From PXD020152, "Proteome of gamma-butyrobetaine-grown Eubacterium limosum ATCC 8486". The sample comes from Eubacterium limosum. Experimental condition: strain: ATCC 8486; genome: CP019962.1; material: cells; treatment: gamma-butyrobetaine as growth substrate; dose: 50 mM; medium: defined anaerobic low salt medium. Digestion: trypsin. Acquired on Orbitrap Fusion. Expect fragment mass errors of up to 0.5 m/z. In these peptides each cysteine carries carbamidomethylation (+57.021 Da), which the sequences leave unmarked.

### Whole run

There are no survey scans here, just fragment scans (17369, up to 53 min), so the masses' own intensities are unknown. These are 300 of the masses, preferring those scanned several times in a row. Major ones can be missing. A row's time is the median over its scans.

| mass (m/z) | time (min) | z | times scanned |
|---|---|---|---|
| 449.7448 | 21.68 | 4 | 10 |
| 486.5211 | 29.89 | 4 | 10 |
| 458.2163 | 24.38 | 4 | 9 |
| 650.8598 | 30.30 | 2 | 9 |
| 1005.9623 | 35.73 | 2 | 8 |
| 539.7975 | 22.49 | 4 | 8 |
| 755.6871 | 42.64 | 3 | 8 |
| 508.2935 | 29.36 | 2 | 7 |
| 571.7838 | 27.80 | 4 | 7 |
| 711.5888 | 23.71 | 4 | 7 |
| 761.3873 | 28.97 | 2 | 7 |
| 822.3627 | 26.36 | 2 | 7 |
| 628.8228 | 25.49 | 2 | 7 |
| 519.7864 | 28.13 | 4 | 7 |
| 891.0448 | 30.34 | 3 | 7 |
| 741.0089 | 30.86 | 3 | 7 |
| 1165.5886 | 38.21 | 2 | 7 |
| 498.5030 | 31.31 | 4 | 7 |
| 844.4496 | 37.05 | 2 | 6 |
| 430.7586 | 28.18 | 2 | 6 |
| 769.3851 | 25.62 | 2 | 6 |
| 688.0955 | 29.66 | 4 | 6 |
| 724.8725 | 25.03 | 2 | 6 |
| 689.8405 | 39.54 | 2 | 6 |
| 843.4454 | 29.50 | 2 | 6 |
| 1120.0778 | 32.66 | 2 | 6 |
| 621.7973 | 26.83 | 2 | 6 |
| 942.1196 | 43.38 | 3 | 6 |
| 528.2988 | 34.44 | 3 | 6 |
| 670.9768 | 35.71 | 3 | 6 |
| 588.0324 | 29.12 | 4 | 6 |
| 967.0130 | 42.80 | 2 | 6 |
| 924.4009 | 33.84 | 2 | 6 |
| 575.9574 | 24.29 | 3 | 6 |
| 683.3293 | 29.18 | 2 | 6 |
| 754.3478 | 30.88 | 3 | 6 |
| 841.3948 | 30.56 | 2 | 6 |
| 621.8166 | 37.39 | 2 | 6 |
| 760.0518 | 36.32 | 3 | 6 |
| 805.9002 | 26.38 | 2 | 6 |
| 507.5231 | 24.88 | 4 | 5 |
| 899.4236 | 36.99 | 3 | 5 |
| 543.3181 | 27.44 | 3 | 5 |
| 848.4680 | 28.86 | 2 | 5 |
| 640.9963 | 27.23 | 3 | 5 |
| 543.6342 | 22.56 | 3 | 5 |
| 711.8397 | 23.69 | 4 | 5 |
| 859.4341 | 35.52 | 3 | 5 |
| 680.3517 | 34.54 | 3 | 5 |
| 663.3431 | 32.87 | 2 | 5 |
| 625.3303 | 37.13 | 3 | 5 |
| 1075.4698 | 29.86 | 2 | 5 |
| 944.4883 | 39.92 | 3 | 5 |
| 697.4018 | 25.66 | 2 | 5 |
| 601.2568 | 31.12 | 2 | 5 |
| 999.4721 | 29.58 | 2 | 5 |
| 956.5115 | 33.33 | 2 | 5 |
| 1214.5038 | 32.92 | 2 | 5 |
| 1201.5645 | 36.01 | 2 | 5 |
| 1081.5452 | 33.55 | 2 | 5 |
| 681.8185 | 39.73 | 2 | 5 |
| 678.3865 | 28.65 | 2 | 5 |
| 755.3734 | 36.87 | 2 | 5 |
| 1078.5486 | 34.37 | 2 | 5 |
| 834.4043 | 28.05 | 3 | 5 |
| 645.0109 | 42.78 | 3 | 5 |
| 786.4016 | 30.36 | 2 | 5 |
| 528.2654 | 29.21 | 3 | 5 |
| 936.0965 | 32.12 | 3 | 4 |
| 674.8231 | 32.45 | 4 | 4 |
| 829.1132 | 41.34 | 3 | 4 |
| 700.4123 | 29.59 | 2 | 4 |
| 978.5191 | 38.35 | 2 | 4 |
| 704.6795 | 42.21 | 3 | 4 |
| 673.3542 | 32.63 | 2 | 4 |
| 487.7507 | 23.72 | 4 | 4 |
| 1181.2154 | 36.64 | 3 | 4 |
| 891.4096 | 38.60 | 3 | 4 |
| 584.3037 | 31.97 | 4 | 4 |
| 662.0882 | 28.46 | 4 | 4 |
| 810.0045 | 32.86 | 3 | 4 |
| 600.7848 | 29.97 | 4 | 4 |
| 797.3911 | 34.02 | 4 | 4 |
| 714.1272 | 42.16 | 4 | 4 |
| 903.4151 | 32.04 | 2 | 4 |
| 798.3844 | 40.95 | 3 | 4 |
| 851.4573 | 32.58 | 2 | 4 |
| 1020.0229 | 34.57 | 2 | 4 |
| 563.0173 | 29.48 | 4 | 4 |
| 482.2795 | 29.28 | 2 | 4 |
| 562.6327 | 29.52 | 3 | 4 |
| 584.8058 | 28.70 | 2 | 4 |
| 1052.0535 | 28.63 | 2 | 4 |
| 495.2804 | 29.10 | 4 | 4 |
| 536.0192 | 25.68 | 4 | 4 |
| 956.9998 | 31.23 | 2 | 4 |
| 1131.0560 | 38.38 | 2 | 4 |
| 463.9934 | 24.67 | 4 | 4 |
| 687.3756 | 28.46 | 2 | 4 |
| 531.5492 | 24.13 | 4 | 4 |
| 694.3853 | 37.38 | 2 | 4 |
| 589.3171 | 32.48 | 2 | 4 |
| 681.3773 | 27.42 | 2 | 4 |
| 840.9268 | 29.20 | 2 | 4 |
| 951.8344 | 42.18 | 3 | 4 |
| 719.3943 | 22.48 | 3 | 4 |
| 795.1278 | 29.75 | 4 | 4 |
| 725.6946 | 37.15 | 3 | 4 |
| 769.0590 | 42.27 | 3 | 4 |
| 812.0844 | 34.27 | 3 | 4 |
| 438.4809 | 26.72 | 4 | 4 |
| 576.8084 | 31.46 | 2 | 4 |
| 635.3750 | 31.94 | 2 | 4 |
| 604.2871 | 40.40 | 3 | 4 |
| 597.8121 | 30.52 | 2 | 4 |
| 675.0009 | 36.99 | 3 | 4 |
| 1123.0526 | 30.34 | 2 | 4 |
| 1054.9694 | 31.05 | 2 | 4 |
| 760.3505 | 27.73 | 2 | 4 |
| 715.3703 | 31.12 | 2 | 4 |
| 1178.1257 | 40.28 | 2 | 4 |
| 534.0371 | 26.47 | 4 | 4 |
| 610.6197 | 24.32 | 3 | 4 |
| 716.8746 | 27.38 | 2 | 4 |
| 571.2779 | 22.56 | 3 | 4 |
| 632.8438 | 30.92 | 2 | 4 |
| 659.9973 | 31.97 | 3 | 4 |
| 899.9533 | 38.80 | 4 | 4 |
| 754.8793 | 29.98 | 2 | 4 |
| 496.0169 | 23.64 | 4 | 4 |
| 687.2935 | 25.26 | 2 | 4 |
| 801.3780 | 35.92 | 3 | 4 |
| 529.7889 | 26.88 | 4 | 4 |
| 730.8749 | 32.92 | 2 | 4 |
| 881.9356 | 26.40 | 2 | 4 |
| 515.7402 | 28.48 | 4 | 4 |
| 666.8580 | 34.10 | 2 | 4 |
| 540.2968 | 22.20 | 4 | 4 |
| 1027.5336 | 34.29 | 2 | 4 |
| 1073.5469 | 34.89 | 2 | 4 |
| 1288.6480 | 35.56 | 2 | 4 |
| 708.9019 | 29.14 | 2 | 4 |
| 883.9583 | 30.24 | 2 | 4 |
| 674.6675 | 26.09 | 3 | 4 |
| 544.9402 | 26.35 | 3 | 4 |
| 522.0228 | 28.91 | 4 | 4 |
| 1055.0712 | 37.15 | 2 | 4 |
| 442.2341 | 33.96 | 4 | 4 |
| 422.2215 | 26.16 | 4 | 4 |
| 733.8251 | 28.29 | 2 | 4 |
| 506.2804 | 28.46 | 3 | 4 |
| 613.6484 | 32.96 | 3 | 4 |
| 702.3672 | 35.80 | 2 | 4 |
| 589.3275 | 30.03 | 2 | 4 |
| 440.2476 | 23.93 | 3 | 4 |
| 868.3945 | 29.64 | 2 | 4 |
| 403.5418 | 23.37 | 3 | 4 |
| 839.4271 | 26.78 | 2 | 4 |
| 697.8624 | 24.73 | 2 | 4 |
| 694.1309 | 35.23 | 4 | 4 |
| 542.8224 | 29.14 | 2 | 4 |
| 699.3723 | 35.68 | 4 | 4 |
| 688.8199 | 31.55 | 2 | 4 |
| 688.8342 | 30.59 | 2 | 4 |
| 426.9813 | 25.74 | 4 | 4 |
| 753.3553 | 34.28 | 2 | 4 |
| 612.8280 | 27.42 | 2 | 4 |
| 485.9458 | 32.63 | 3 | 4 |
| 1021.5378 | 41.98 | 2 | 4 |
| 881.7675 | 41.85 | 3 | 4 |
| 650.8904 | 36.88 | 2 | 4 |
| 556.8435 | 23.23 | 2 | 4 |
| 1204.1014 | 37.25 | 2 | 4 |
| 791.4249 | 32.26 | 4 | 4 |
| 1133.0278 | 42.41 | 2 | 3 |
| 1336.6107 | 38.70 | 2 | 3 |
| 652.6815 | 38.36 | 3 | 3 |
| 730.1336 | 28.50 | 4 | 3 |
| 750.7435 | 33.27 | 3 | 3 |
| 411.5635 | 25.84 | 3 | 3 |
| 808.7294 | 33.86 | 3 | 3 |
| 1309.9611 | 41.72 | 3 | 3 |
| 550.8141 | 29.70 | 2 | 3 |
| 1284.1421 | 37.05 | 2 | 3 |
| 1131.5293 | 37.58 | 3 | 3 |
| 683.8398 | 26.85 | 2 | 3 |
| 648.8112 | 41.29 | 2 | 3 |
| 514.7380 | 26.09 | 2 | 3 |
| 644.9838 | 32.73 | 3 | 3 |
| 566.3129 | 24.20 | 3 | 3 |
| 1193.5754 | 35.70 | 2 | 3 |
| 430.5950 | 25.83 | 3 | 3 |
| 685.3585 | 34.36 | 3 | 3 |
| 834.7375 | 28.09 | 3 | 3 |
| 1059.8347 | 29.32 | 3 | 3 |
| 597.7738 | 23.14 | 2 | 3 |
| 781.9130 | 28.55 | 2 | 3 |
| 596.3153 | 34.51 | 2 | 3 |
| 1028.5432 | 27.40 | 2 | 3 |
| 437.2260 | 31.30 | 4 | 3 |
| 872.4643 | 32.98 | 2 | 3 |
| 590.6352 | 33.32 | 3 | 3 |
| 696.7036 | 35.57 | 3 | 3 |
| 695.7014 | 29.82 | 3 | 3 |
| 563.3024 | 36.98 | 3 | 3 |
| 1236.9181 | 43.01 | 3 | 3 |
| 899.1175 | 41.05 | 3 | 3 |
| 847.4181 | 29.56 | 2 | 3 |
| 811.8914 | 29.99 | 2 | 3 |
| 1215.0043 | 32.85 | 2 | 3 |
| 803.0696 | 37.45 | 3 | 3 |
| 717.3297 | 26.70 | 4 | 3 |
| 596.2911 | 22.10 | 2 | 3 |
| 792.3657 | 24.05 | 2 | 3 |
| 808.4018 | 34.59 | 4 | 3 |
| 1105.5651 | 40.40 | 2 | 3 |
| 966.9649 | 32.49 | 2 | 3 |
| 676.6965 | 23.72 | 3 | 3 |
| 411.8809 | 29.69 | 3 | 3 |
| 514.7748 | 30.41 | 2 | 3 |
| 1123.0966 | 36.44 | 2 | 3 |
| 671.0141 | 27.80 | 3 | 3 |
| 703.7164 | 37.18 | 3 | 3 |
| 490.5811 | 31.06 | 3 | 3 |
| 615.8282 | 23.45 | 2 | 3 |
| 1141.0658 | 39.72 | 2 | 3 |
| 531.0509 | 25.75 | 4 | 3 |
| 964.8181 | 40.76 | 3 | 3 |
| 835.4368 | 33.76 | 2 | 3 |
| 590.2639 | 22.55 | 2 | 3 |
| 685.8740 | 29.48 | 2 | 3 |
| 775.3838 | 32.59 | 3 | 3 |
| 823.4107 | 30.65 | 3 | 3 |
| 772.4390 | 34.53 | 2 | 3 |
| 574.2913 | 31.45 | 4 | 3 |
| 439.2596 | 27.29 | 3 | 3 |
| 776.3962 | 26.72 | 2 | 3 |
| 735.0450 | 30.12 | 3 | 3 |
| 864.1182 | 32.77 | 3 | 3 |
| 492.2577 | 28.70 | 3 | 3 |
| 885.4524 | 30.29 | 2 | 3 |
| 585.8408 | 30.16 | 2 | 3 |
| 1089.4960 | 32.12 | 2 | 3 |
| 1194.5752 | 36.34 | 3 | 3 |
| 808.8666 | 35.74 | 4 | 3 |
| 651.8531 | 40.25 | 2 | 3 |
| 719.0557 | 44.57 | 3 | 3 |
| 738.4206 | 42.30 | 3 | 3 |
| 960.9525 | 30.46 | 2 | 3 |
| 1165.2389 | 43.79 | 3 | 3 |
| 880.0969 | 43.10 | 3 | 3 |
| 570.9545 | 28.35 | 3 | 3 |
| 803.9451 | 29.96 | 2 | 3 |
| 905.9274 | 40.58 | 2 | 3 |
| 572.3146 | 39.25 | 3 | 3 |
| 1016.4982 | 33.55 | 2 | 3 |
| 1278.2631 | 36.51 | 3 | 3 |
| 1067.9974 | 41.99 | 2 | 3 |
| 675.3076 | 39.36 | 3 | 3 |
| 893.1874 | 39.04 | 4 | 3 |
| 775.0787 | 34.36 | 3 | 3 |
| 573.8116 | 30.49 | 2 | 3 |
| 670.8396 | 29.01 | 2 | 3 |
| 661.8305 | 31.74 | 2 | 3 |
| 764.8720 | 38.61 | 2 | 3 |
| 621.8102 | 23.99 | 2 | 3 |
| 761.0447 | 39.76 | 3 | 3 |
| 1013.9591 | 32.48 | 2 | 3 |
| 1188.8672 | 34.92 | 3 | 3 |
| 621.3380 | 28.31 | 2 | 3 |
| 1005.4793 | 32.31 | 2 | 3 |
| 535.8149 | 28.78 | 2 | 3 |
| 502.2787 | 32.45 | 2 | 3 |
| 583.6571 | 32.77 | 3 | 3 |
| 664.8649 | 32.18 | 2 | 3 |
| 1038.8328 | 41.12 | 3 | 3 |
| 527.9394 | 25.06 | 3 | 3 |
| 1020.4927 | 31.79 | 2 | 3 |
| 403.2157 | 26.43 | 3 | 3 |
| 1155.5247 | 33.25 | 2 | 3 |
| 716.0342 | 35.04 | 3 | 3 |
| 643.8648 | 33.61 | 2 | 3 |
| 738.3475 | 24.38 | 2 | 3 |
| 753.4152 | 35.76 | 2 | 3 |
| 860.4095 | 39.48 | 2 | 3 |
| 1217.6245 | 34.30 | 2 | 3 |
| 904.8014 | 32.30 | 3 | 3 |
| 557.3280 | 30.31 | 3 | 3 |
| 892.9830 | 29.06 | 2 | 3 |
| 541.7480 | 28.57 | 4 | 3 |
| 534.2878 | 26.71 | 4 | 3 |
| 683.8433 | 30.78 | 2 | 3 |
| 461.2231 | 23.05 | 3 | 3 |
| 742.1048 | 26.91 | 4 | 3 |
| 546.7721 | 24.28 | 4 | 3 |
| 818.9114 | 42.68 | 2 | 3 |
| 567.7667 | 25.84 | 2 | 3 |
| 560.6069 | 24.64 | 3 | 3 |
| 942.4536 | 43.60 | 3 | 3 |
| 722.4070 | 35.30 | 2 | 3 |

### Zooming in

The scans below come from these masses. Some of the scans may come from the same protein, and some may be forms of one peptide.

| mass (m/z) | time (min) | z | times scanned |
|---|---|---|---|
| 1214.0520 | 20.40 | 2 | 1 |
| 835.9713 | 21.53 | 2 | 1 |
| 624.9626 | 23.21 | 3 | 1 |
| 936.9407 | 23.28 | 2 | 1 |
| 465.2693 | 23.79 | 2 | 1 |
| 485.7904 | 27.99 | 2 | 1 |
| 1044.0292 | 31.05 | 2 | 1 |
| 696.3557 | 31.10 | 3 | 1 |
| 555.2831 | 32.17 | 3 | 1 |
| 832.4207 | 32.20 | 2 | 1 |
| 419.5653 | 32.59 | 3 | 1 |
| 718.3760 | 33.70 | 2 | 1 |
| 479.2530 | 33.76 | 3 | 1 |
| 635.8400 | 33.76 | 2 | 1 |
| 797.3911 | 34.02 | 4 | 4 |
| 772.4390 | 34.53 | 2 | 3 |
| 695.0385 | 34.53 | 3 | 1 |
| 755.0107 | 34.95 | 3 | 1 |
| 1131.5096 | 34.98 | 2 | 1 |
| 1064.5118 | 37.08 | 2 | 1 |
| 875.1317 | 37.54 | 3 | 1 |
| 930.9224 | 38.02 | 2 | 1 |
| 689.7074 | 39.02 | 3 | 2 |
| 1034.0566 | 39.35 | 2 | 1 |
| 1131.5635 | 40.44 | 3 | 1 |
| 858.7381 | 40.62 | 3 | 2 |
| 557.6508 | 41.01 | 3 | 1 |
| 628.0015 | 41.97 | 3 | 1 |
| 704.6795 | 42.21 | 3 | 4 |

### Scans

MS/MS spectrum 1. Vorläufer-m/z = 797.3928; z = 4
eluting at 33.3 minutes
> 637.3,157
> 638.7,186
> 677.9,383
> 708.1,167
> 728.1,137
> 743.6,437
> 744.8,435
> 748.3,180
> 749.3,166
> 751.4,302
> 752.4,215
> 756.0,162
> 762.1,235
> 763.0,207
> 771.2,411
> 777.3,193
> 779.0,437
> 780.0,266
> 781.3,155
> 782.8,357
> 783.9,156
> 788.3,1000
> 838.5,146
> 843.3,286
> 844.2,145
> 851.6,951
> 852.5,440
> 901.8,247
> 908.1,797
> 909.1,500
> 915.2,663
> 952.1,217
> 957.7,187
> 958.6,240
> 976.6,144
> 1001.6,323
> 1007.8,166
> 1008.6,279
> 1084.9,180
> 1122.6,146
Putative peptide: ADEEDDIRVETVLVTDDVVSSENIPDRR (good, 90%)
Protein: PTS-dependent dihydroxyacetone kinase, dihydroxyacetone-binding subunit DhaK (dhaK_4, A0A6N3ECA4)
Assigned peaks:
637.3	b11(2+)
743.6	b13(2+)
751.4	y13(2+)
788.3	b7
843.3	b15(2+)
851.6	y15(2+)
908.1	y16(2+)
915.2	y24(3+)
957.7	y17(2+)
958.6	b17(2+)

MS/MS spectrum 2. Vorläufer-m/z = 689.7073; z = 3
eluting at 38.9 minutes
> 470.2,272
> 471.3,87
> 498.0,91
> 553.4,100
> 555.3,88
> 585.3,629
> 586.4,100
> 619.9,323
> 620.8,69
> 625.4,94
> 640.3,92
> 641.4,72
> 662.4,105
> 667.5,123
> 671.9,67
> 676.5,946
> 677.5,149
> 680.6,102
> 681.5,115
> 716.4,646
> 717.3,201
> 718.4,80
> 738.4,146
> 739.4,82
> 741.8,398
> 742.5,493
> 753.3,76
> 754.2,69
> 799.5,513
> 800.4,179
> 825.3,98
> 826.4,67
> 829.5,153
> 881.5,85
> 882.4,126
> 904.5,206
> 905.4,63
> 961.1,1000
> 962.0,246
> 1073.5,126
Putative peptide: GKIEPADAVIDEIMDPILK (firm, 99%)
Protein: PTS-dependent dihydroxyacetone kinase, dihydroxyacetone-binding subunit DhaK (dhaK_4, A0A6N3ECA4)
Assigned peaks:
470.2	y4
471.3	y4+i
498.0	b10(2+)
555.3	b11(2+)
585.3	y5
586.4	y5+i
619.9	b12(2+)
667.5	b13-H2O(2+)
676.5	b13(2+)
716.4	y6
717.3	y6+i
741.8	b14(2+)
799.5	b15(2+)
829.5	y7
881.5	b9
904.5	b17(2+)
961.1	b18(2+)
1073.5	y9

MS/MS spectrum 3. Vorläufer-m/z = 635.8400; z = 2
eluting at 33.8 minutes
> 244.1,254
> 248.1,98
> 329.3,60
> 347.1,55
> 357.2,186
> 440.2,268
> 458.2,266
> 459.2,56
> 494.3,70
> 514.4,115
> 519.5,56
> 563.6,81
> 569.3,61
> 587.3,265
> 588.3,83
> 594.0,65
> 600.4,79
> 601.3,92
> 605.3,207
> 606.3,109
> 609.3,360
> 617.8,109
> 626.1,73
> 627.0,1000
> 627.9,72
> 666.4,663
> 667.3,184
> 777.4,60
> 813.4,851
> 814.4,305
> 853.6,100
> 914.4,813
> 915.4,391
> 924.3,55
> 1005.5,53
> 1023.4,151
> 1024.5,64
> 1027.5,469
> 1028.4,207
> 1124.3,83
Putative peptide: SGVLTFGDFVTK (firm, 99%)
Protein: Orotate phosphoribosyltransferase (pyrE, A0AAC9QVD9)
Assigned peaks:
244.1	b3
248.1	y2
347.1	y3
357.2	b4
440.2	b5-H2O
458.2	b5
459.2	b5+i
494.3	y4
514.4	y9(2+)
587.3	b6-H2O
588.3	b6-H2O+i
605.3	b6
606.3	b6+i
609.3	y5
627.0	prec-H2O(2+)
666.4	y6
667.3	y6+i
777.4	b8
813.4	y7
814.4	y7+i
914.4	y8
915.4	y8+i
924.3	b9
1005.5	b10-H2O
1023.4	b10
1024.5	b10+i
1027.5	y9
1028.4	y9+i

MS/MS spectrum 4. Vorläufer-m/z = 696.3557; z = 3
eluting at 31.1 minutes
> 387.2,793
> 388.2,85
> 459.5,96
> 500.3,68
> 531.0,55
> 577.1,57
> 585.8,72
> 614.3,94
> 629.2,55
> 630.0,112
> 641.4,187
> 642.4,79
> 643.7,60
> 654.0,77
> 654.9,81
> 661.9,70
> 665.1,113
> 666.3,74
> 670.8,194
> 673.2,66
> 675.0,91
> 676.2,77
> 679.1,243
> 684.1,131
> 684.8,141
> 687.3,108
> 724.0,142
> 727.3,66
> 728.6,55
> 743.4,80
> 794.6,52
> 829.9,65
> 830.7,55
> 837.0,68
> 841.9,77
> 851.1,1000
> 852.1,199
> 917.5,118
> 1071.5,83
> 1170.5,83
Putative peptide: VETVLVTDDVVSSENIPDR (firm, 99%)
Protein: PTS-dependent dihydroxyacetone kinase, dihydroxyacetone-binding subunit DhaK (dhaK_4, A0A6N3ECA4)
Assigned peaks:
387.2	y3
388.2	y3+i
459.5	y8(2+)
500.3	y4
585.8	b11(2+)
614.3	y5
641.4	b6
642.4	b6+i
724.0	y13(2+)
743.4	y6
794.6	b15(2+)
829.9	y15(2+)
841.9	b16-H2O(2+)
851.1	b16(2+)
917.5	y8
1071.5	b10
1170.5	b11

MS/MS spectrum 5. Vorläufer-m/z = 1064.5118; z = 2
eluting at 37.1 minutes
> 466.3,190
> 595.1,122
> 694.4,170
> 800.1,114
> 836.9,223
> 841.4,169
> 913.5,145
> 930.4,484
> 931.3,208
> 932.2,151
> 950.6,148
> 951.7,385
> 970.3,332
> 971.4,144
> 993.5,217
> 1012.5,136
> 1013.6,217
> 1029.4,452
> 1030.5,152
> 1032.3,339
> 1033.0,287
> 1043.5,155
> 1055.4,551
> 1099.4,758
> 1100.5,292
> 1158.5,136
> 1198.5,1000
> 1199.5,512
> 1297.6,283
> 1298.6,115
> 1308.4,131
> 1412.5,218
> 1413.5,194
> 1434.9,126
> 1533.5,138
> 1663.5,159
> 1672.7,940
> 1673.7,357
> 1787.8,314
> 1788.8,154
Putative peptide: LINDPYDVVEEM(ox)VEGYVK (firm, 99%)
Protein: PTS-dependent dihydroxyacetone kinase, dihydroxyacetone-binding subunit DhaK (dhaK_4, A0A6N3ECA4)
Assigned peaks:
466.3	y4
595.1	y5
694.4	y6
836.9	y14(2+)
841.4	y7
913.5	b8-NH3
930.4	b8
931.3	b8+i
951.7	y16(2+)
970.3	y8
971.4	y8+i
1012.5	b9-NH3
1029.4	b9
1030.5	b9+i
1055.4	prec-H2O(2+)
1099.4	y9
1100.5	y9+i
1158.5	b10
1198.5	y10
1199.5	y10+i
1297.6	y11
1298.6	y11+i
1412.5	y12
1413.5	y12+i
1672.7	y14
1673.7	y14+i
1787.8	y15
1788.8	y15+i

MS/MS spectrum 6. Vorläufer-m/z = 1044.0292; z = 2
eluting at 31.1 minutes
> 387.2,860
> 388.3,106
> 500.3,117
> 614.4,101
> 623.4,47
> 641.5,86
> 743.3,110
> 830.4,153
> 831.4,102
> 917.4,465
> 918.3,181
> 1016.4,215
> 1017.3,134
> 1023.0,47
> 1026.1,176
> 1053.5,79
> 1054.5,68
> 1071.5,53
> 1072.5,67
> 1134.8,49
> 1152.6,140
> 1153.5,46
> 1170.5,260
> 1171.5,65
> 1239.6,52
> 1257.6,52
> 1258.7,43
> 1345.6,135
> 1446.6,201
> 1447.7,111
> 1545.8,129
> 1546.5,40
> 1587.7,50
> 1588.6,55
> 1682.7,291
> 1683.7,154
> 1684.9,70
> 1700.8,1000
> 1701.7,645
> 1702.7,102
Same neutral mass as scan 4, at another charge and at about the same time. Shared peaks include scan 4's b6, b10, b11, y3, y4, y5, y6 and y8.
Putative peptide: VETVLVTDDVVSSENIPDR (firm, 99%)
Protein: PTS-dependent dihydroxyacetone kinase, dihydroxyacetone-binding subunit DhaK (dhaK_4, A0A6N3ECA4)
Assigned peaks:
387.2	y3
388.3	y3+i
500.3	y4
614.4	y5
623.4	b6-H2O
641.5	b6
743.3	y6
830.4	y7
831.4	y7+i
917.4	y8
918.3	y8+i
1016.4	y9
1017.3	y9+i
1053.5	b10-H2O
1071.5	b10
1152.6	b11-H2O
1153.5	b11-H2O+i
1170.5	b11
1171.5	b11+i
1239.6	b12-H2O
1257.6	b12
1258.7	b12+i
1345.6	y12
1446.6	y13
1447.7	y13+i
1545.8	y14
1587.7	b15
1588.6	b15+i
1682.7	b16-H2O
1700.8	b16
1701.7	b16+i

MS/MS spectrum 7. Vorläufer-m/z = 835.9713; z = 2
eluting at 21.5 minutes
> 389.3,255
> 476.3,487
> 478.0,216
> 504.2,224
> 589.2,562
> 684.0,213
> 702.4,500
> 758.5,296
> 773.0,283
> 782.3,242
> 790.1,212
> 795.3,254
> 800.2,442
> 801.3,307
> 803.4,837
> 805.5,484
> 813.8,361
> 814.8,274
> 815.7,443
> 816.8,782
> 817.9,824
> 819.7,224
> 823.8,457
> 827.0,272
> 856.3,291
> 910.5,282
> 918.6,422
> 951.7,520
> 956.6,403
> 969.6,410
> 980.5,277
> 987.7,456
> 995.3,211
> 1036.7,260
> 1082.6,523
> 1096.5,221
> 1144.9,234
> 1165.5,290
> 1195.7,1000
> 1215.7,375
Putative peptide: GLADVDITALIISVDR (good, 90%)
Protein: Orotate phosphoribosyltransferase (pyrE, A0AAC9QVD9)
Assigned peaks:
389.3	y3
476.3	y4
589.2	y5
702.4	y6
815.7	y7
827.0	prec-H2O(2+)
856.3	b9
969.6	b10
987.7	y9
1082.6	b11
1195.7	b12
1215.7	y11

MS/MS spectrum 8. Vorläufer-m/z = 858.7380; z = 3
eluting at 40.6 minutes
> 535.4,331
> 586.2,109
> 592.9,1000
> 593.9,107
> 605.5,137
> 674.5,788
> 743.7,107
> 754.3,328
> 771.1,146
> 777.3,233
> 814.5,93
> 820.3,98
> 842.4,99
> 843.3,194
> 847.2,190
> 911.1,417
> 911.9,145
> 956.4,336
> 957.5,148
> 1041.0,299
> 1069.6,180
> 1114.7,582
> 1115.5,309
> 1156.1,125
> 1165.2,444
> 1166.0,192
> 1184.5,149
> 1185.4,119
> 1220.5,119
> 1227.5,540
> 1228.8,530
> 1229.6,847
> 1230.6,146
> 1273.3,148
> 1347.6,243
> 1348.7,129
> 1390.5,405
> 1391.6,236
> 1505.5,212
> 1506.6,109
Putative peptide: LDDELKELLDYPCDTPYFTQV (firm, 99%)
Protein: PTS-dependent dihydroxyacetone kinase, dihydroxyacetone-binding subunit DhaK (dhaK_4, A0A6N3ECA4)
Assigned peaks:
535.4	b9(2+)
586.2	b5
592.9	b10(2+)
674.5	b11(2+)
754.3	y6
843.3	b7
911.1	b15(2+)
956.4	b8
957.5	b8+i
1041.0	b17(2+)
1069.6	b9
1114.7	b18(2+)
1156.1	b19-H2O(2+)
1165.2	b19(2+)
1184.5	b10
1185.4	b10+i
1220.5	b20-NH3(2+) or b20-H2O(2+)
1227.5	y10
1228.8	b20(2+)
1347.6	b11
1348.7	b11+i
1390.5	y11
1391.6	y11+i
1505.5	y12
1506.6	y12+i

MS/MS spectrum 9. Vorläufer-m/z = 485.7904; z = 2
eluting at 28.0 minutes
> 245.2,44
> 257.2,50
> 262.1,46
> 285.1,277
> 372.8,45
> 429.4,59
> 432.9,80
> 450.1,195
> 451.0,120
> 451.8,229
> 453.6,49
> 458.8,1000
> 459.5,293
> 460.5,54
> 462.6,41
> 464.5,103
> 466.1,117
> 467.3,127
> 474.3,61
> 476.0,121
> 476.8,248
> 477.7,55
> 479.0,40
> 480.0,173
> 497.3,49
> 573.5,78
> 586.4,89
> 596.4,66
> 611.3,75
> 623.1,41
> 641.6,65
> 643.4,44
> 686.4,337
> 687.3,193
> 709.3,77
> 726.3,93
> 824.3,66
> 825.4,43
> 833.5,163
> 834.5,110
Putative peptide: HFLVVLDK (firm, 99%)
Protein: Prolyl-tRNA editing protein proX (B2M23_17585, A0AAC9QWT7)
Assigned peaks:
245.2	y2-NH3
257.2	a2
262.1	y2
285.1	b2
474.3	y4
476.8	prec-H2O(2+)
497.3	b4
573.5	y5
596.4	b5
686.4	y6
687.3	y6+i
709.3	b6
824.3	b7
825.4	b7+i
833.5	y7
834.5	y7+i

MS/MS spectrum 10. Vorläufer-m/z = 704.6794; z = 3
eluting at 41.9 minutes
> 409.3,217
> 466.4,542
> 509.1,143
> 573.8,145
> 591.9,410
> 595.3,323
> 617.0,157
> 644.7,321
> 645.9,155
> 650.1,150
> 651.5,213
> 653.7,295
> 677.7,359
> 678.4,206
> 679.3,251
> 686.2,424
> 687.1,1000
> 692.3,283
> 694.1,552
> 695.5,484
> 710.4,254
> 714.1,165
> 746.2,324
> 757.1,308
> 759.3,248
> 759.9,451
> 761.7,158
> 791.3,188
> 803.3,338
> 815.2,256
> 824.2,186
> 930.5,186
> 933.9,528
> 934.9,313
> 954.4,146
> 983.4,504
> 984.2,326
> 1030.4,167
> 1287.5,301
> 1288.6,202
Relative to scan 5, this peptide measures about 15.99 Da lighter. Shared peaks include scan 5's b8, y4 and y5. Moved by the same mass: that scan's y8 to 954.4.
Putative peptide: LINDPYDVVEEMVEGYVK (good, 90%)
Protein: PTS-dependent dihydroxyacetone kinase, dihydroxyacetone-binding subunit DhaK (dhaK_4, A0A6N3ECA4)
Assigned peaks:
409.3	y3
466.4	y4
591.9	y10(2+)
595.3	y5
644.7	b11(2+)
759.3	b13(2+)
815.2	b14-H2O(2+)
824.2	b14(2+)
930.5	b8
933.9	b16(2+)
954.4	y8
983.4	b17(2+)
1287.5	b11
1288.6	b11+i

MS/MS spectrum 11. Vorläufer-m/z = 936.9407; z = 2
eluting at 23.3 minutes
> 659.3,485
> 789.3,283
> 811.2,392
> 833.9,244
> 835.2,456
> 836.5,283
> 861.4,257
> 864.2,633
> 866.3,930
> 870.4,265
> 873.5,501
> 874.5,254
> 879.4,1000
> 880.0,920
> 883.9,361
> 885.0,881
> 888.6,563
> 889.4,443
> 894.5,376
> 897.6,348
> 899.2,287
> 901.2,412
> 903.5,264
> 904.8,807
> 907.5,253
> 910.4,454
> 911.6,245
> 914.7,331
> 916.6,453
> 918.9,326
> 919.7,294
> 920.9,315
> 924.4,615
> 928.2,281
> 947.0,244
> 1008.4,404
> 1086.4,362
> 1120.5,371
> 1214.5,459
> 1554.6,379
Putative peptide: DHGEGGSIIGYKPQDGDK (good, 90%)
Protein: Orotate phosphoribosyltransferase (pyrE, A0AAC9QVD9)
Assigned peaks:
659.3	y6
866.3	b9
870.4	y17-H2O(2+)
879.4	y17(2+)
928.2	prec-H2O(2+)
1086.4	b11
1120.5	y10
1214.5	b12
1554.6	b15

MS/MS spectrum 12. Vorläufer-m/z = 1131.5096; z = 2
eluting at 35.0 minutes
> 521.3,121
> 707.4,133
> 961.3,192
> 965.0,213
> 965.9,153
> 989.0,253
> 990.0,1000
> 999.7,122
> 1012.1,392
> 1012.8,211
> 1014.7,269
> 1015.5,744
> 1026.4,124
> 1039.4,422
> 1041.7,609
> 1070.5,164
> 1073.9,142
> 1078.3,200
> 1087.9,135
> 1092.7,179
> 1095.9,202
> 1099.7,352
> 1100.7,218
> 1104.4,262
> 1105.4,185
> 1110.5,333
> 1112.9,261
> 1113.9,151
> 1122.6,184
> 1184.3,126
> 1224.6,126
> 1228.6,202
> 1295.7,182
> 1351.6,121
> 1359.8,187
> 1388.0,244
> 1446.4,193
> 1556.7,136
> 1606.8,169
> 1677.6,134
Putative peptide: ALVGPFACSMDMAGM(ox)SVTLCK (fair, 70%) / ALVGPFACSMDM(ox)AGMSVTLCK (speculative, 30%)
The doubt is over which residue is modified.
Protein: PTS-dependent dihydroxyacetone kinase, dihydroxyacetone-binding subunit DhaK (dhaK_4, A0A6N3ECA4)
Assigned peaks under the best match:
521.3	y4
707.4	y6
961.3	y17(2+)
990.0	y18(2+)
1039.4	y19(2+)
1095.9	y20(2+)
1122.6	prec-H2O(2+)
1228.6	y11
1351.6	b13
1359.8	y12
1446.4	y13
1606.8	y14
1677.6	y15

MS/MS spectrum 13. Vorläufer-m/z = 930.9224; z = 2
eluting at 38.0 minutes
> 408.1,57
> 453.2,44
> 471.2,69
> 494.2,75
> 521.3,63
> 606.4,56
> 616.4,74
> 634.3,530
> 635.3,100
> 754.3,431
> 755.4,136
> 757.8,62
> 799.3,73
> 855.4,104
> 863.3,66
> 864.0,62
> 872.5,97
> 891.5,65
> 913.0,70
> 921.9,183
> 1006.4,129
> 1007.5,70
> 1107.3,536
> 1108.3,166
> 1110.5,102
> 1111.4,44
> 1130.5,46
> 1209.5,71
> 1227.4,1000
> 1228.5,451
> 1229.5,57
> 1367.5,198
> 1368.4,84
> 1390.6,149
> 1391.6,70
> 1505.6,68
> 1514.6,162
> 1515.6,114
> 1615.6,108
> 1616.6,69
Against scan 8, the neutral mass is about 713.36 Da lighter. Recurring here: scan 8's y6, y10, y11 and y12. Moved by the same mass: that scan's b10 to 471.2 (b4 here), b11 to 634.3 (b5 here).
Putative peptide: ELLDYPCDTPYFTQV (firm, 99%)
Protein: PTS-dependent dihydroxyacetone kinase, dihydroxyacetone-binding subunit DhaK (dhaK_4, A0A6N3ECA4)
Assigned peaks:
453.2	b4-H2O
471.2	b4
494.2	y4
606.4	a5
616.4	b5-H2O
634.3	b5
635.3	b5+i
754.3	y6
755.4	y6+i
855.4	y7
863.3	a7
891.5	b7
921.9	prec-H2O(2+)
1006.4	b8
1007.5	b8+i
1107.3	b9
1108.3	b9+i
1130.5	y9
1209.5	y10-H2O
1227.4	y10
1228.5	y10+i
1367.5	b11
1368.4	b11+i
1390.6	y11
1391.6	y11+i
1505.6	y12
1514.6	b12
1515.6	b12+i
1615.6	b13
1616.6	b13+i

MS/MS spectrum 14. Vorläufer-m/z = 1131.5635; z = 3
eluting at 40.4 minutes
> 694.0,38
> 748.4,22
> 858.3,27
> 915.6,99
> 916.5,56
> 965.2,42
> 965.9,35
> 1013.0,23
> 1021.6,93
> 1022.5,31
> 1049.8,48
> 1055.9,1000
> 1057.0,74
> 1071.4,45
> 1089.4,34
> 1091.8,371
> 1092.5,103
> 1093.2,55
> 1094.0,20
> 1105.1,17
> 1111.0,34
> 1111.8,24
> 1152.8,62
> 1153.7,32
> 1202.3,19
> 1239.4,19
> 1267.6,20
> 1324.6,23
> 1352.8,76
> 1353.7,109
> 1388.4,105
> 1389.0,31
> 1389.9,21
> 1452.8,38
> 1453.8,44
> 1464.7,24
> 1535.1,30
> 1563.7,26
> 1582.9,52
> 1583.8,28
Putative peptide: DLPYEAGDEVYVLVN(deam)SLGATPVLDLHICYR (fair, 75%) / other (speculative, 25%)
Protein: PTS-dependent dihydroxyacetone kinase, dihydroxyacetone-binding subunit DhaK (dhaK_4, A0A6N3ECA4), if the peptide is right
Assigned peaks:
694.0	y11(2+)
748.4	y5
858.3	y15(2+)
915.6	y16(2+)
965.2	y17(2+)
1021.6	y18(2+)
1055.9	y28(3+)
1267.6	y10-H2O
1352.8	y24(2+)
1388.4	y25(2+)
1452.8	y26(2+)
1464.7	b13
1563.7	b14
1582.9	y28(2+)

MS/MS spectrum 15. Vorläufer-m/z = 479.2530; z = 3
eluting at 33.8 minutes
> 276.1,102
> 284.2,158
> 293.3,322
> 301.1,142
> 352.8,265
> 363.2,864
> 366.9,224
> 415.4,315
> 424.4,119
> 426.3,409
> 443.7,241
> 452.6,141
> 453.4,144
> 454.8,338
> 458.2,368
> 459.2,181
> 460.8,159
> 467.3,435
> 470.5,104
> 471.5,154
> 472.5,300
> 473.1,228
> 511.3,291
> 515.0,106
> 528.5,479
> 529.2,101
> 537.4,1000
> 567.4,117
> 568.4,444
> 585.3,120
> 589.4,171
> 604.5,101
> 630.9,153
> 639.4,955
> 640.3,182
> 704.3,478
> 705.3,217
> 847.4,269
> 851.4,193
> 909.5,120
Putative peptide: GTAANLGFDLLSEK (firm, 99%)
Protein: Hpt domain-containing protein (B2M23_07660, A0AAC9QTJ9)
Assigned peaks:
276.1	y2
284.2	b7-H2O(2+) or b4-NH3
293.3	b7(2+)
301.1	b4
352.8	y6(2+)
363.2	y3
366.9	b8(2+)
415.4	b5 or b9-H2O(2+)
424.4	b9(2+)
426.3	y7(2+)
454.8	y8(2+)
511.3	y9(2+) or b6-NH3
528.5	b6 or b11-H2O(2+)
537.4	b11(2+)
568.4	y10(2+)
585.3	b7
589.4	y5
639.4	y12(2+)
704.3	y6
705.3	y6+i
847.4	b9
851.4	y7

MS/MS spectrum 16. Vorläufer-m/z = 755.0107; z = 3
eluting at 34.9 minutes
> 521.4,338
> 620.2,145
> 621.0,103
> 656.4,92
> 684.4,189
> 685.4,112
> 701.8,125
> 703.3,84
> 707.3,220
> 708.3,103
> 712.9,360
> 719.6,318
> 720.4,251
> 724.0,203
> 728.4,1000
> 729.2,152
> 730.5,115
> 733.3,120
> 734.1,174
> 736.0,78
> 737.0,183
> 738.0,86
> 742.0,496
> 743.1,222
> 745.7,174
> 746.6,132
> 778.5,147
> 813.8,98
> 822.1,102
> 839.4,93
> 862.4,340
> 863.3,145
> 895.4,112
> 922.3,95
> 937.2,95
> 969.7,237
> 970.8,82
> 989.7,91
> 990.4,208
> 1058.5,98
Putative peptide: ALVGPFACSM(ox)DMAGMSVTLCK isolated at M+1 (tentative, 45%) / ALVGPFACSMDM(ox)AGMSVTLCK isolated at M+1 (tentative, 40%)
The doubt is over which residue is modified.
Protein: PTS-dependent dihydroxyacetone kinase, dihydroxyacetone-binding subunit DhaK (dhaK_4, A0A6N3ECA4)
Assigned peaks under the best match:
521.4	y4
620.2	y5
656.4	b7
684.4	b13(2+)
707.3	y6
708.3	y6+i
712.9	b14(2+)
724.0	y13(2+)
778.5	b15(2+)
822.1	b16(2+)
839.4	y15(2+)
862.4	b17-H2O(2+)
895.4	y8
989.7	y18(2+)
1058.5	b20(2+)

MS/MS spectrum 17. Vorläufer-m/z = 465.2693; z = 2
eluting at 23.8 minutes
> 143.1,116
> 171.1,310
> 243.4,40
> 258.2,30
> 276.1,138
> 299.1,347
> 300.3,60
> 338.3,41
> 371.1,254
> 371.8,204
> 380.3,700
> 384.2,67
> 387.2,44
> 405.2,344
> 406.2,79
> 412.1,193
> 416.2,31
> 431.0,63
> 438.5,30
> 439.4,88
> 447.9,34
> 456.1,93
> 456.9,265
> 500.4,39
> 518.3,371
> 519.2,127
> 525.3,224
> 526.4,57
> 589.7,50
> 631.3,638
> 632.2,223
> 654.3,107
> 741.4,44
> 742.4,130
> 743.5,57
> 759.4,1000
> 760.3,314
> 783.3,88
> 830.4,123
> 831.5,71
Putative peptide: VAQILEEK (firm, 99%)
Protein: PTS-dependent dihydroxyacetone kinase, dihydroxyacetone-binding subunit DhaK (dhaK_4, A0A6N3ECA4)
Assigned peaks:
143.1	a2
171.1	b2
258.2	y2-H2O
276.1	y2
299.1	b3
371.1	y6-H2O(2+)
380.3	y6(2+)
384.2	a4
387.2	y3-H2O
405.2	y3
406.2	y3+i
412.1	b4
456.1	prec-H2O(2+)
518.3	y4
519.2	y4+i
525.3	b5
526.4	b5+i
631.3	y5
632.2	y5+i
654.3	b6
741.4	y6-H2O
742.4	y6-NH3
743.5	y6-NH3+i
759.4	y6
760.3	y6+i
783.3	b7
830.4	y7
831.5	y7+i

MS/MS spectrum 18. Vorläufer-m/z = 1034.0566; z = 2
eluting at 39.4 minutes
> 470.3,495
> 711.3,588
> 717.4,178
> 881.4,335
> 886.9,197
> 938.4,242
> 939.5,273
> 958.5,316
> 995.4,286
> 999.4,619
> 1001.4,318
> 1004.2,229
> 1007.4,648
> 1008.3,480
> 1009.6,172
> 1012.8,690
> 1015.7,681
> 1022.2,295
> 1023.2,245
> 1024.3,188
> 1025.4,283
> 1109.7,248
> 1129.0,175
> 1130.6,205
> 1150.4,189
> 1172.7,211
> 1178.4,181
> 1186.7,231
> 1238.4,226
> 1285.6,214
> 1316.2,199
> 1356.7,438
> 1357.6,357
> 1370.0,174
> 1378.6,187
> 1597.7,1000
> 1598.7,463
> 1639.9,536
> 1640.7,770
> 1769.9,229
Putative peptide: GKIEPADAVIDEIMDPILK (good, 90%)
Protein: PTS-dependent dihydroxyacetone kinase, dihydroxyacetone-binding subunit DhaK (dhaK_4, A0A6N3ECA4)
Assigned peaks:
470.3	y4
711.3	b7
881.4	b9
958.5	y8
1109.7	b11
1186.7	y10
1285.6	y11
1356.7	y12
1357.6	y12+i
1597.7	b15
1598.7	b15+i
1639.9	y15

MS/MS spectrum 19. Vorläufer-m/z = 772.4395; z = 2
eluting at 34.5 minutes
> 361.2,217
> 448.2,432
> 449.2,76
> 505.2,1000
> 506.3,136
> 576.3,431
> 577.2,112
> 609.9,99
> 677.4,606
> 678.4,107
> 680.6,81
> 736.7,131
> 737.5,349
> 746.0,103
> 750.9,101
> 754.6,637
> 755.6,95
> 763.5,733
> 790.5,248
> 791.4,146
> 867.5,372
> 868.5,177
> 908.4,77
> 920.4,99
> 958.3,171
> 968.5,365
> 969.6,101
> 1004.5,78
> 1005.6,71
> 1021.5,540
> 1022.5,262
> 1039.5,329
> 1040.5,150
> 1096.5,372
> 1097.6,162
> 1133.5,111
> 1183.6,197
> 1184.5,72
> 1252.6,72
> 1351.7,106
Putative peptide: AIIIEDVITAGSSVR (firm, 99%)
Protein: Orotate phosphoribosyltransferase (pyrE, A0AAC9QVD9)
Assigned peaks:
361.2	y3
448.2	y4
449.2	y4+i
505.2	y5
506.3	y5+i
576.3	y6
577.2	y6+i
677.4	y7
678.4	y7+i
680.6	y13(2+)
754.6	b7
755.6	b7+i
763.5	prec-H2O(2+)
790.5	y8
791.4	y8+i
867.5	b8
868.5	b8+i
968.5	b9
969.6	b9+i
1004.5	y10
1021.5	b10-H2O
1022.5	b10-H2O+i
1039.5	b10
1040.5	b10+i
1096.5	b11
1097.6	b11+i
1133.5	y11
1183.6	b12
1184.5	b12+i
1252.6	b13-H2O
1351.7	b14-H2O

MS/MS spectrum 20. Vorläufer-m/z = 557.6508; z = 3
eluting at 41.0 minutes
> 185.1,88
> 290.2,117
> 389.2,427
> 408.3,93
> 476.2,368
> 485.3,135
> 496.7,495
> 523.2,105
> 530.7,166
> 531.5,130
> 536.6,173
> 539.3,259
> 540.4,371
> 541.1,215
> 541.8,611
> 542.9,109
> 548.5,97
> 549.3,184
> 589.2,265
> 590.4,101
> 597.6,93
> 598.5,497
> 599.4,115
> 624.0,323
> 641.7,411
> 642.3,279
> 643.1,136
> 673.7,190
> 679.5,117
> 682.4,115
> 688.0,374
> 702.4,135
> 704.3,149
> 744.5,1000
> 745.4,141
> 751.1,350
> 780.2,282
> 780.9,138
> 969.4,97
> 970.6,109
Same neutral mass as scan 7, in a different charge state, but 19 min later. Recurring here: that scan's b10, y3, y4, y5 and y6.
Putative peptide: GLADVDITALIISVDR (good, 90%)
Protein: Orotate phosphoribosyltransferase (pyrE, A0AAC9QVD9)
Assigned peaks:
290.2	y2
389.2	y3
408.3	y7(2+)
476.2	y4
485.3	b10(2+) or y9-H2O(2+)
541.8	b11(2+)
589.2	y5
598.5	b12(2+)
641.7	b13(2+)
682.4	b14-H2O(2+)
702.4	y6
751.1	y14(2+)
969.4	b10
970.6	y9-NH3

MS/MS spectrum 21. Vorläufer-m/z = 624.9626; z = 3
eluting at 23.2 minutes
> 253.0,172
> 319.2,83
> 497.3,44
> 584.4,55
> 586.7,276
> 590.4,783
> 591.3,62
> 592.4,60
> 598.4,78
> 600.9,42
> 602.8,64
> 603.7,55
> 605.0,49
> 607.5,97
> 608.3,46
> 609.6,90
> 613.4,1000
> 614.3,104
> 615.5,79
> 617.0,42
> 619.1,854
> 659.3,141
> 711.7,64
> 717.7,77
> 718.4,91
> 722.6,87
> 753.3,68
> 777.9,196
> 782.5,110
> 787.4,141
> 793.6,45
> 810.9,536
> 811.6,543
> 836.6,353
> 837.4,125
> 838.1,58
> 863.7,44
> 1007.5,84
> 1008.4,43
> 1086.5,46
Putative peptide: DHGEGGSIIGYKPQDGDK (firm, 99%)
Protein: Orotate phosphoribosyltransferase (pyrE, A0AAC9QVD9)
Assigned peaks:
253.0	b2
319.2	y3
586.7	y17(3+)
619.1	prec-H2O(3+)
659.3	y6
753.3	b8
777.9	b15(2+)
782.5	y15(2+)
787.4	y7
810.9	y16(2+)
1007.5	y9
1008.4	y9+i
1086.5	b11

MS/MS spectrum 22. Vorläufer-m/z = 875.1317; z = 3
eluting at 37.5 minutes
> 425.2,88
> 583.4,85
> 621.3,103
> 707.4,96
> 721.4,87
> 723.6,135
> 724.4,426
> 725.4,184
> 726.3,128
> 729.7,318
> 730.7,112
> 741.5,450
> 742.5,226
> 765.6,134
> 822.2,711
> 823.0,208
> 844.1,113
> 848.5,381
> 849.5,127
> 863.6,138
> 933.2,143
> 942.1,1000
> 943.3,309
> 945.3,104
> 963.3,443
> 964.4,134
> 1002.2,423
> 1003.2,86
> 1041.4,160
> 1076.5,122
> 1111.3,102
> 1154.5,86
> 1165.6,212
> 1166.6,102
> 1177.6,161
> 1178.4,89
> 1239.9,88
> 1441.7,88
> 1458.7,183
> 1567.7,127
Putative peptide: no peptide assigned

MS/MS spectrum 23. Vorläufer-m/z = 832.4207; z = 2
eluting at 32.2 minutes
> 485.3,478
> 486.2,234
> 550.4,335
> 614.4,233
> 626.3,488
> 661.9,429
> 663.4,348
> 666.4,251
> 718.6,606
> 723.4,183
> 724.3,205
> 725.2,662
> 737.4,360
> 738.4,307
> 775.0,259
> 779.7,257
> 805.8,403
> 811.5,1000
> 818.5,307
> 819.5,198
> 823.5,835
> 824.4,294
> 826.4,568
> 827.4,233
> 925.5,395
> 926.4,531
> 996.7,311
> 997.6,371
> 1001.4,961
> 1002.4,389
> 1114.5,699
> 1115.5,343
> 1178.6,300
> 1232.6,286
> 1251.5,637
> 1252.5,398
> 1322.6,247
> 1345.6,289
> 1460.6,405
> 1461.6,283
Putative peptide: DIIAHLYNYEIDGK (firm, 99%)
Protein: Orotate phosphoribosyltransferase (pyrE, A0AAC9QVD9)
Assigned peaks:
626.3	y10(2+)
661.9	y11(2+)
663.4	b6
718.6	y12(2+)
724.3	y6
775.0	y13(2+)
823.5	prec-H2O(2+)
826.4	b7
827.4	b7+i
1001.4	y8
1002.4	y8+i
1114.5	y9
1115.5	y9+i
1232.6	b10
1251.5	y10
1252.5	y10+i
1322.6	y11
1345.6	b11
1460.6	b12
1461.6	b12+i

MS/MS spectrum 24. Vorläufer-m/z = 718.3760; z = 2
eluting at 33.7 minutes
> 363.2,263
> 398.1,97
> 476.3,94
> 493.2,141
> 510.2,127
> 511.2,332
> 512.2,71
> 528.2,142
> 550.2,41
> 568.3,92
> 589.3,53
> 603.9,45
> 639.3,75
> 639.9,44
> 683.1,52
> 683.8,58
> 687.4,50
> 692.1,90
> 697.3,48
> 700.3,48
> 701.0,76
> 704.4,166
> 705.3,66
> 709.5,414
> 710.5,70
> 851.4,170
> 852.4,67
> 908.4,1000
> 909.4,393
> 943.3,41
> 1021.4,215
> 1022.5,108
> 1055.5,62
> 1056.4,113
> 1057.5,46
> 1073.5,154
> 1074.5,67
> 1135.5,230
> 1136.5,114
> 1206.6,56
The same neutral mass as scan 15, at another charge and at about the same time. The peaks in common include that scan's y3, y5, y6, y7 and y12(2+).
Putative peptide: GTAANLGFDLLSEK (firm, 99%)
Protein: Hpt domain-containing protein (B2M23_07660, A0AAC9QTJ9)
Assigned peaks:
363.2	y3
398.1	b5-NH3
476.3	y4
510.2	b6-H2O
511.2	b6-NH3 or y9(2+)
528.2	b6
568.3	b7-NH3 or y10(2+)
589.3	y5
603.9	y11(2+)
639.3	y12(2+)
687.4	y6-NH3
704.4	y6
705.3	y6+i
709.5	prec-H2O(2+)
851.4	y7
852.4	y7+i
908.4	y8
909.4	y8+i
943.3	b10-NH3
1021.4	y9
1022.5	y9+i
1055.5	b11-H2O
1056.4	b11-NH3
1057.5	b11-NH3+i
1073.5	b11
1074.5	b11+i
1135.5	y10
1136.5	y10+i
1206.6	y11

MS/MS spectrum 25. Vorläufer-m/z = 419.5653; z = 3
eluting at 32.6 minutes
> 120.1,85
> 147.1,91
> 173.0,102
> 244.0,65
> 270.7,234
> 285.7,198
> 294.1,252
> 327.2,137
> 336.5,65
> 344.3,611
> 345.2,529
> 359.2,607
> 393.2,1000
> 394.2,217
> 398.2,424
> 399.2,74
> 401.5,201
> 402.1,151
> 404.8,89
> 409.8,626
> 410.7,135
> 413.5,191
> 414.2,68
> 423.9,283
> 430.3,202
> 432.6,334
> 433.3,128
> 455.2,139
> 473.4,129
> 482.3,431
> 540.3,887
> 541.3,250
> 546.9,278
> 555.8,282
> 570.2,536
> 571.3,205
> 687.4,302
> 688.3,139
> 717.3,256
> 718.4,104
Putative peptide: RGIAGDFFVFK (firm, 99%)
Protein: PTS-dependent dihydroxyacetone kinase, dihydroxyacetone-binding subunit DhaK (dhaK_4, A0A6N3ECA4)
Assigned peaks:
120.1	immonium F
147.1	y1
270.7	y4(2+)
285.7	b6(2+)
294.1	y2
327.2	b3
344.3	y5(2+)
359.2	b7(2+)
393.2	y3
394.2	y3+i
398.2	b4
399.2	b4+i
402.1	y6(2+)
413.5	prec-H2O(3+)
423.9	b8-H2O(2+)
430.3	y7(2+)
432.6	b8(2+)
455.2	b5
473.4	b9-H2O(2+)
482.3	b9(2+)
540.3	y4
541.3	y4+i
546.9	b10-H2O(2+)
555.8	b10(2+)
570.2	b6
571.3	b6+i
687.4	y5
688.3	y5+i
717.3	b7
718.4	b7+i

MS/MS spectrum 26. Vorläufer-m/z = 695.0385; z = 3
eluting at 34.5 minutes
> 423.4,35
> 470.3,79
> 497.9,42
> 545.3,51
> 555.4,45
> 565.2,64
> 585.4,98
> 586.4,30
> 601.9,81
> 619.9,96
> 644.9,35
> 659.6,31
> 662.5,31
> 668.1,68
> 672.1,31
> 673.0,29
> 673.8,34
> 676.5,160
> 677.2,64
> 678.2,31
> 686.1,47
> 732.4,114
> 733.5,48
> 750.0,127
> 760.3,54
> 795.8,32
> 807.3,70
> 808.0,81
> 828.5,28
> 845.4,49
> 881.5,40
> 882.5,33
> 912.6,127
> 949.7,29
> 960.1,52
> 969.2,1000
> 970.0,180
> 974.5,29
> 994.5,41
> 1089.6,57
Compared with scan 2, this peptide measures about 15.99 Da heavier. Shared peaks include that scan's b9, b10(2+), b11(2+), b12(2+), b13(2+), y4 and y5. Moved by the same mass, divided by the ion's charge: scan 2's b14(2+) to 750.0, b15(2+) to 807.3, b17(2+) to 912.6, b18(2+) to 969.2, y6 to 732.4.
Putative peptide: GKIEPADAVIDEIM(ox)DPILK (firm, 99%)
Protein: PTS-dependent dihydroxyacetone kinase, dihydroxyacetone-binding subunit DhaK (dhaK_4, A0A6N3ECA4)
Assigned peaks:
470.3	y4
497.9	b10(2+)
545.3	y9(2+)
555.4	b11(2+)
585.4	y5
586.4	y5+i
601.9	y10(2+)
619.9	b12(2+)
676.5	b13(2+)
732.4	y6
733.5	y6+i
750.0	b14(2+)
807.3	b15(2+)
845.4	y7
881.5	b9
912.6	b17(2+)
949.7	y17(2+)
969.2	b18(2+)
974.5	y8
994.5	b10
1089.6	y9

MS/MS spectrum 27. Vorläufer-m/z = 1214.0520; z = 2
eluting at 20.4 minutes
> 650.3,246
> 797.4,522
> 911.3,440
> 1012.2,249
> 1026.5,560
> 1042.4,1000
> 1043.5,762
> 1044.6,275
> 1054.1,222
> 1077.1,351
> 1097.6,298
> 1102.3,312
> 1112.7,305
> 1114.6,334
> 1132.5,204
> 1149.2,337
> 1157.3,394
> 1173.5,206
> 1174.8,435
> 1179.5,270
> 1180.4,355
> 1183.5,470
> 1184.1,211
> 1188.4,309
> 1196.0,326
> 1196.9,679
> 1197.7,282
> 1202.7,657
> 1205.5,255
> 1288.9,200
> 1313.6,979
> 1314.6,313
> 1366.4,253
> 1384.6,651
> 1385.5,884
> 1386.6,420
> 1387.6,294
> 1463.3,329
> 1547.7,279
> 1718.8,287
Putative peptide: GVIYLYGNYAGDVMNFDMGAEK (good, 90%)
Protein: PTS-dependent dihydroxyacetone kinase, dihydroxyacetone-binding subunit DhaK (dhaK_4, A0A6N3ECA4)
Assigned peaks:
650.3	y6
797.4	y7
911.3	y8
1026.5	b9-NH3
1042.4	y9
1097.6	b10-NH3
1114.6	b10
1313.6	y12
1314.6	y12+i
1384.6	y13
1385.5	b13
1386.6	b13+i
1547.7	y14
1718.8	y16

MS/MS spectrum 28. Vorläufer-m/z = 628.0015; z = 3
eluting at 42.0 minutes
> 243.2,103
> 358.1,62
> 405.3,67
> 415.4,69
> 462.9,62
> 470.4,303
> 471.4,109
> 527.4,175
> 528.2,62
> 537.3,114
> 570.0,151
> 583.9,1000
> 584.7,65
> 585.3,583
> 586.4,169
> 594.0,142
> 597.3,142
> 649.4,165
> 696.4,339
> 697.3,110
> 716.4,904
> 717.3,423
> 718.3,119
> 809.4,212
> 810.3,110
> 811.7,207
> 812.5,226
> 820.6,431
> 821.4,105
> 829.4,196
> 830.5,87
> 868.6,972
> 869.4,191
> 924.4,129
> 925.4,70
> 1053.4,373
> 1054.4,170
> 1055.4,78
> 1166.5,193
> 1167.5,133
Relative to scan 18, the neutral mass is about 185.12 Da lighter. Shared peaks include that scan's y4. Moved by the same mass: scan 18's b9 to 696.4 (b7 here), b11 to 924.4 (b9 here).
Putative peptide: IEPADAVIDEIMDPILK (firm, 99%)
Protein: PTS-dependent dihydroxyacetone kinase, dihydroxyacetone-binding subunit DhaK (dhaK_4, A0A6N3ECA4)
Assigned peaks:
243.2	b2 or y2-NH3
405.3	b8(2+)
415.4	y7(2+)
462.9	b9(2+)
470.4	y4
471.4	y4+i
527.4	b10(2+)
537.3	y9(2+)
583.9	b11(2+)
585.3	y5
586.4	y5+i
594.0	y10(2+)
597.3	b6
649.4	b12(2+)
696.4	b7
697.3	b7+i
716.4	y6
717.3	y6+i
809.4	b8
810.3	b8+i
820.6	y15(2+)
829.4	y7
830.5	y7+i
868.6	b16(2+)
924.4	b9
925.4	b9+i
1053.4	b10
1054.4	b10+i
1166.5	b11
1167.5	b11+i

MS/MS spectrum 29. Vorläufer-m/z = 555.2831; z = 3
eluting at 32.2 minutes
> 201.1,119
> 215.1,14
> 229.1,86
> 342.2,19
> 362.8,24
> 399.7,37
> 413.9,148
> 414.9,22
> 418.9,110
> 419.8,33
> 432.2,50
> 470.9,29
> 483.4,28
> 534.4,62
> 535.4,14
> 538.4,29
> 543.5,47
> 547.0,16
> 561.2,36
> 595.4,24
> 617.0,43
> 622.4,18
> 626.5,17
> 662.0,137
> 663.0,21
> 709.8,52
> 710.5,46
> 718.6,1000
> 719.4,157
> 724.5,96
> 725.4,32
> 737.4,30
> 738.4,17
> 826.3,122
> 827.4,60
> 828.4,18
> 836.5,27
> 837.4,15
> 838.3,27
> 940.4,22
Same neutral mass as scan 23, in a different charge state and at about the same time. Recurring here: that scan's b7, y6, y11(2+) and y12(2+).
Putative peptide: DIIAHLYNYEIDGK (firm, 99%)
Protein: Orotate phosphoribosyltransferase (pyrE, A0AAC9QVD9)
Assigned peaks:
201.1	a2
229.1	b2
342.2	b3
362.8	y6(2+)
413.9	b7(2+)
432.2	y4
470.9	b8(2+)
561.2	y5
617.0	b10(2+)
662.0	y11(2+)
718.6	y12(2+)
724.5	y6
725.4	y6+i
826.3	b7
827.4	b7+i
838.3	y7
940.4	b8

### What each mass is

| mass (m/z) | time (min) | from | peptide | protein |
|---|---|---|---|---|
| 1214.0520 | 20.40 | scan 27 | GVIYLYGNYAGDVMNFDMGAEK | PTS-dependent dihydroxyacetone kinase, dihydroxyacetone-binding subunit DhaK (A0A6N3ECA4) |
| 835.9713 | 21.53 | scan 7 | GLADVDITALIISVDR | pyrE |
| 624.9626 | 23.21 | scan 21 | DHGEGGSIIGYKPQDGDK | pyrE |
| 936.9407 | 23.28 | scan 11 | DHGEGGSIIGYKPQDGDK | pyrE |
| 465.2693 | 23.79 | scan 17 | VAQILEEK | PTS-dependent dihydroxyacetone kinase, dihydroxyacetone-binding subunit DhaK (A0A6N3ECA4) |
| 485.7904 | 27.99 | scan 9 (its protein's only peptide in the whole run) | HFLVVLDK | Prolyl-tRNA editing protein proX (A0AAC9QWT7) (rests on one peptide) |
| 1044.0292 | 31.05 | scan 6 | VETVLVTDDVVSSENIPDR | PTS-dependent dihydroxyacetone kinase, dihydroxyacetone-binding subunit DhaK (A0A6N3ECA4) |
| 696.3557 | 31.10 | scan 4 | VETVLVTDDVVSSENIPDR | PTS-dependent dihydroxyacetone kinase, dihydroxyacetone-binding subunit DhaK (A0A6N3ECA4) |
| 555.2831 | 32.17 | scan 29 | DIIAHLYNYEIDGK | pyrE |
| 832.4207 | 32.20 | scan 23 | DIIAHLYNYEIDGK | pyrE |
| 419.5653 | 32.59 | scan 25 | RGIAGDFFVFK | PTS-dependent dihydroxyacetone kinase, dihydroxyacetone-binding subunit DhaK (A0A6N3ECA4) |
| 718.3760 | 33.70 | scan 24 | GTAANLGFDLLSEK | Hpt domain-containing protein (A0AAC9QTJ9) |
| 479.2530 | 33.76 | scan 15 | GTAANLGFDLLSEK | Hpt domain-containing protein (A0AAC9QTJ9) |
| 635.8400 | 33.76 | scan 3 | SGVLTFGDFVTK | pyrE |
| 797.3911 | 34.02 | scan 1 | ADEEDDIRVETVLVTDDVVSSENIPDRR | PTS-dependent dihydroxyacetone kinase, dihydroxyacetone-binding subunit DhaK (A0A6N3ECA4) |
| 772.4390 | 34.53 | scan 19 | AIIIEDVITAGSSVR | pyrE |
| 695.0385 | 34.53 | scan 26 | GKIEPADAVIDEIM(ox)DPILK | PTS-dependent dihydroxyacetone kinase, dihydroxyacetone-binding subunit DhaK (A0A6N3ECA4) |
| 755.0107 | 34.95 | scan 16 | ALVGPFACSM(ox)DMAGMSVTLCK isolated at M+1 (site uncertain) | PTS-dependent dihydroxyacetone kinase, dihydroxyacetone-binding subunit DhaK (A0A6N3ECA4) |
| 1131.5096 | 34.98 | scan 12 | ALVGPFACSMDMAGM(ox)SVTLCK (site uncertain) | PTS-dependent dihydroxyacetone kinase, dihydroxyacetone-binding subunit DhaK (A0A6N3ECA4) |
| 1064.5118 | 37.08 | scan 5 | LINDPYDVVEEM(ox)VEGYVK | PTS-dependent dihydroxyacetone kinase, dihydroxyacetone-binding subunit DhaK (A0A6N3ECA4) |
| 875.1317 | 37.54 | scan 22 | unknown | - |
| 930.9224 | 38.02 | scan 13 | ELLDYPCDTPYFTQV | PTS-dependent dihydroxyacetone kinase, dihydroxyacetone-binding subunit DhaK (A0A6N3ECA4) |
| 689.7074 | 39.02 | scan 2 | GKIEPADAVIDEIMDPILK | PTS-dependent dihydroxyacetone kinase, dihydroxyacetone-binding subunit DhaK (A0A6N3ECA4) |
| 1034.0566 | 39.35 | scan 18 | GKIEPADAVIDEIMDPILK | PTS-dependent dihydroxyacetone kinase, dihydroxyacetone-binding subunit DhaK (A0A6N3ECA4) |
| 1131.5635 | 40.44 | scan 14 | DLPYEAGDEVYVLVN(deam)SLGATPVLDLHICYR (uncertain) | PTS-dependent dihydroxyacetone kinase, dihydroxyacetone-binding subunit DhaK (A0A6N3ECA4), if the peptide is right |
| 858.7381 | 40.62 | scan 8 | LDDELKELLDYPCDTPYFTQV | PTS-dependent dihydroxyacetone kinase, dihydroxyacetone-binding subunit DhaK (A0A6N3ECA4) |
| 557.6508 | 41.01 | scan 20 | GLADVDITALIISVDR | pyrE |
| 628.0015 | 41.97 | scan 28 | IEPADAVIDEIMDPILK | PTS-dependent dihydroxyacetone kinase, dihydroxyacetone-binding subunit DhaK (A0A6N3ECA4) |
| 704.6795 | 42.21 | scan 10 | LINDPYDVVEEMVEGYVK | PTS-dependent dihydroxyacetone kinase, dihydroxyacetone-binding subunit DhaK (A0A6N3ECA4) |

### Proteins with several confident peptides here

- Scans 1, 2, 4, 5, 6, 8, 10, 12, 13, 16, 17, 18, 25, 26, 27 and 28: 11 peptides of PTS-dependent dihydroxyacetone kinase, dihydroxyacetone-binding subunit DhaK (dhaK_4, A0A6N3ECA4). These scans cover residues 6-23, 105-164, 232-250, 282-289 and 296-337 of its 338 residues. Scan 14 may belong here too.
- Scans 3, 7, 11, 19, 20, 21, 23 and 29: 5 peptides of Orotate phosphoribosyltransferase (pyrE, A0AAC9QVD9). These scans cover residues 14-25, 103-135, 143-158 and 188-201 of its 221 residues.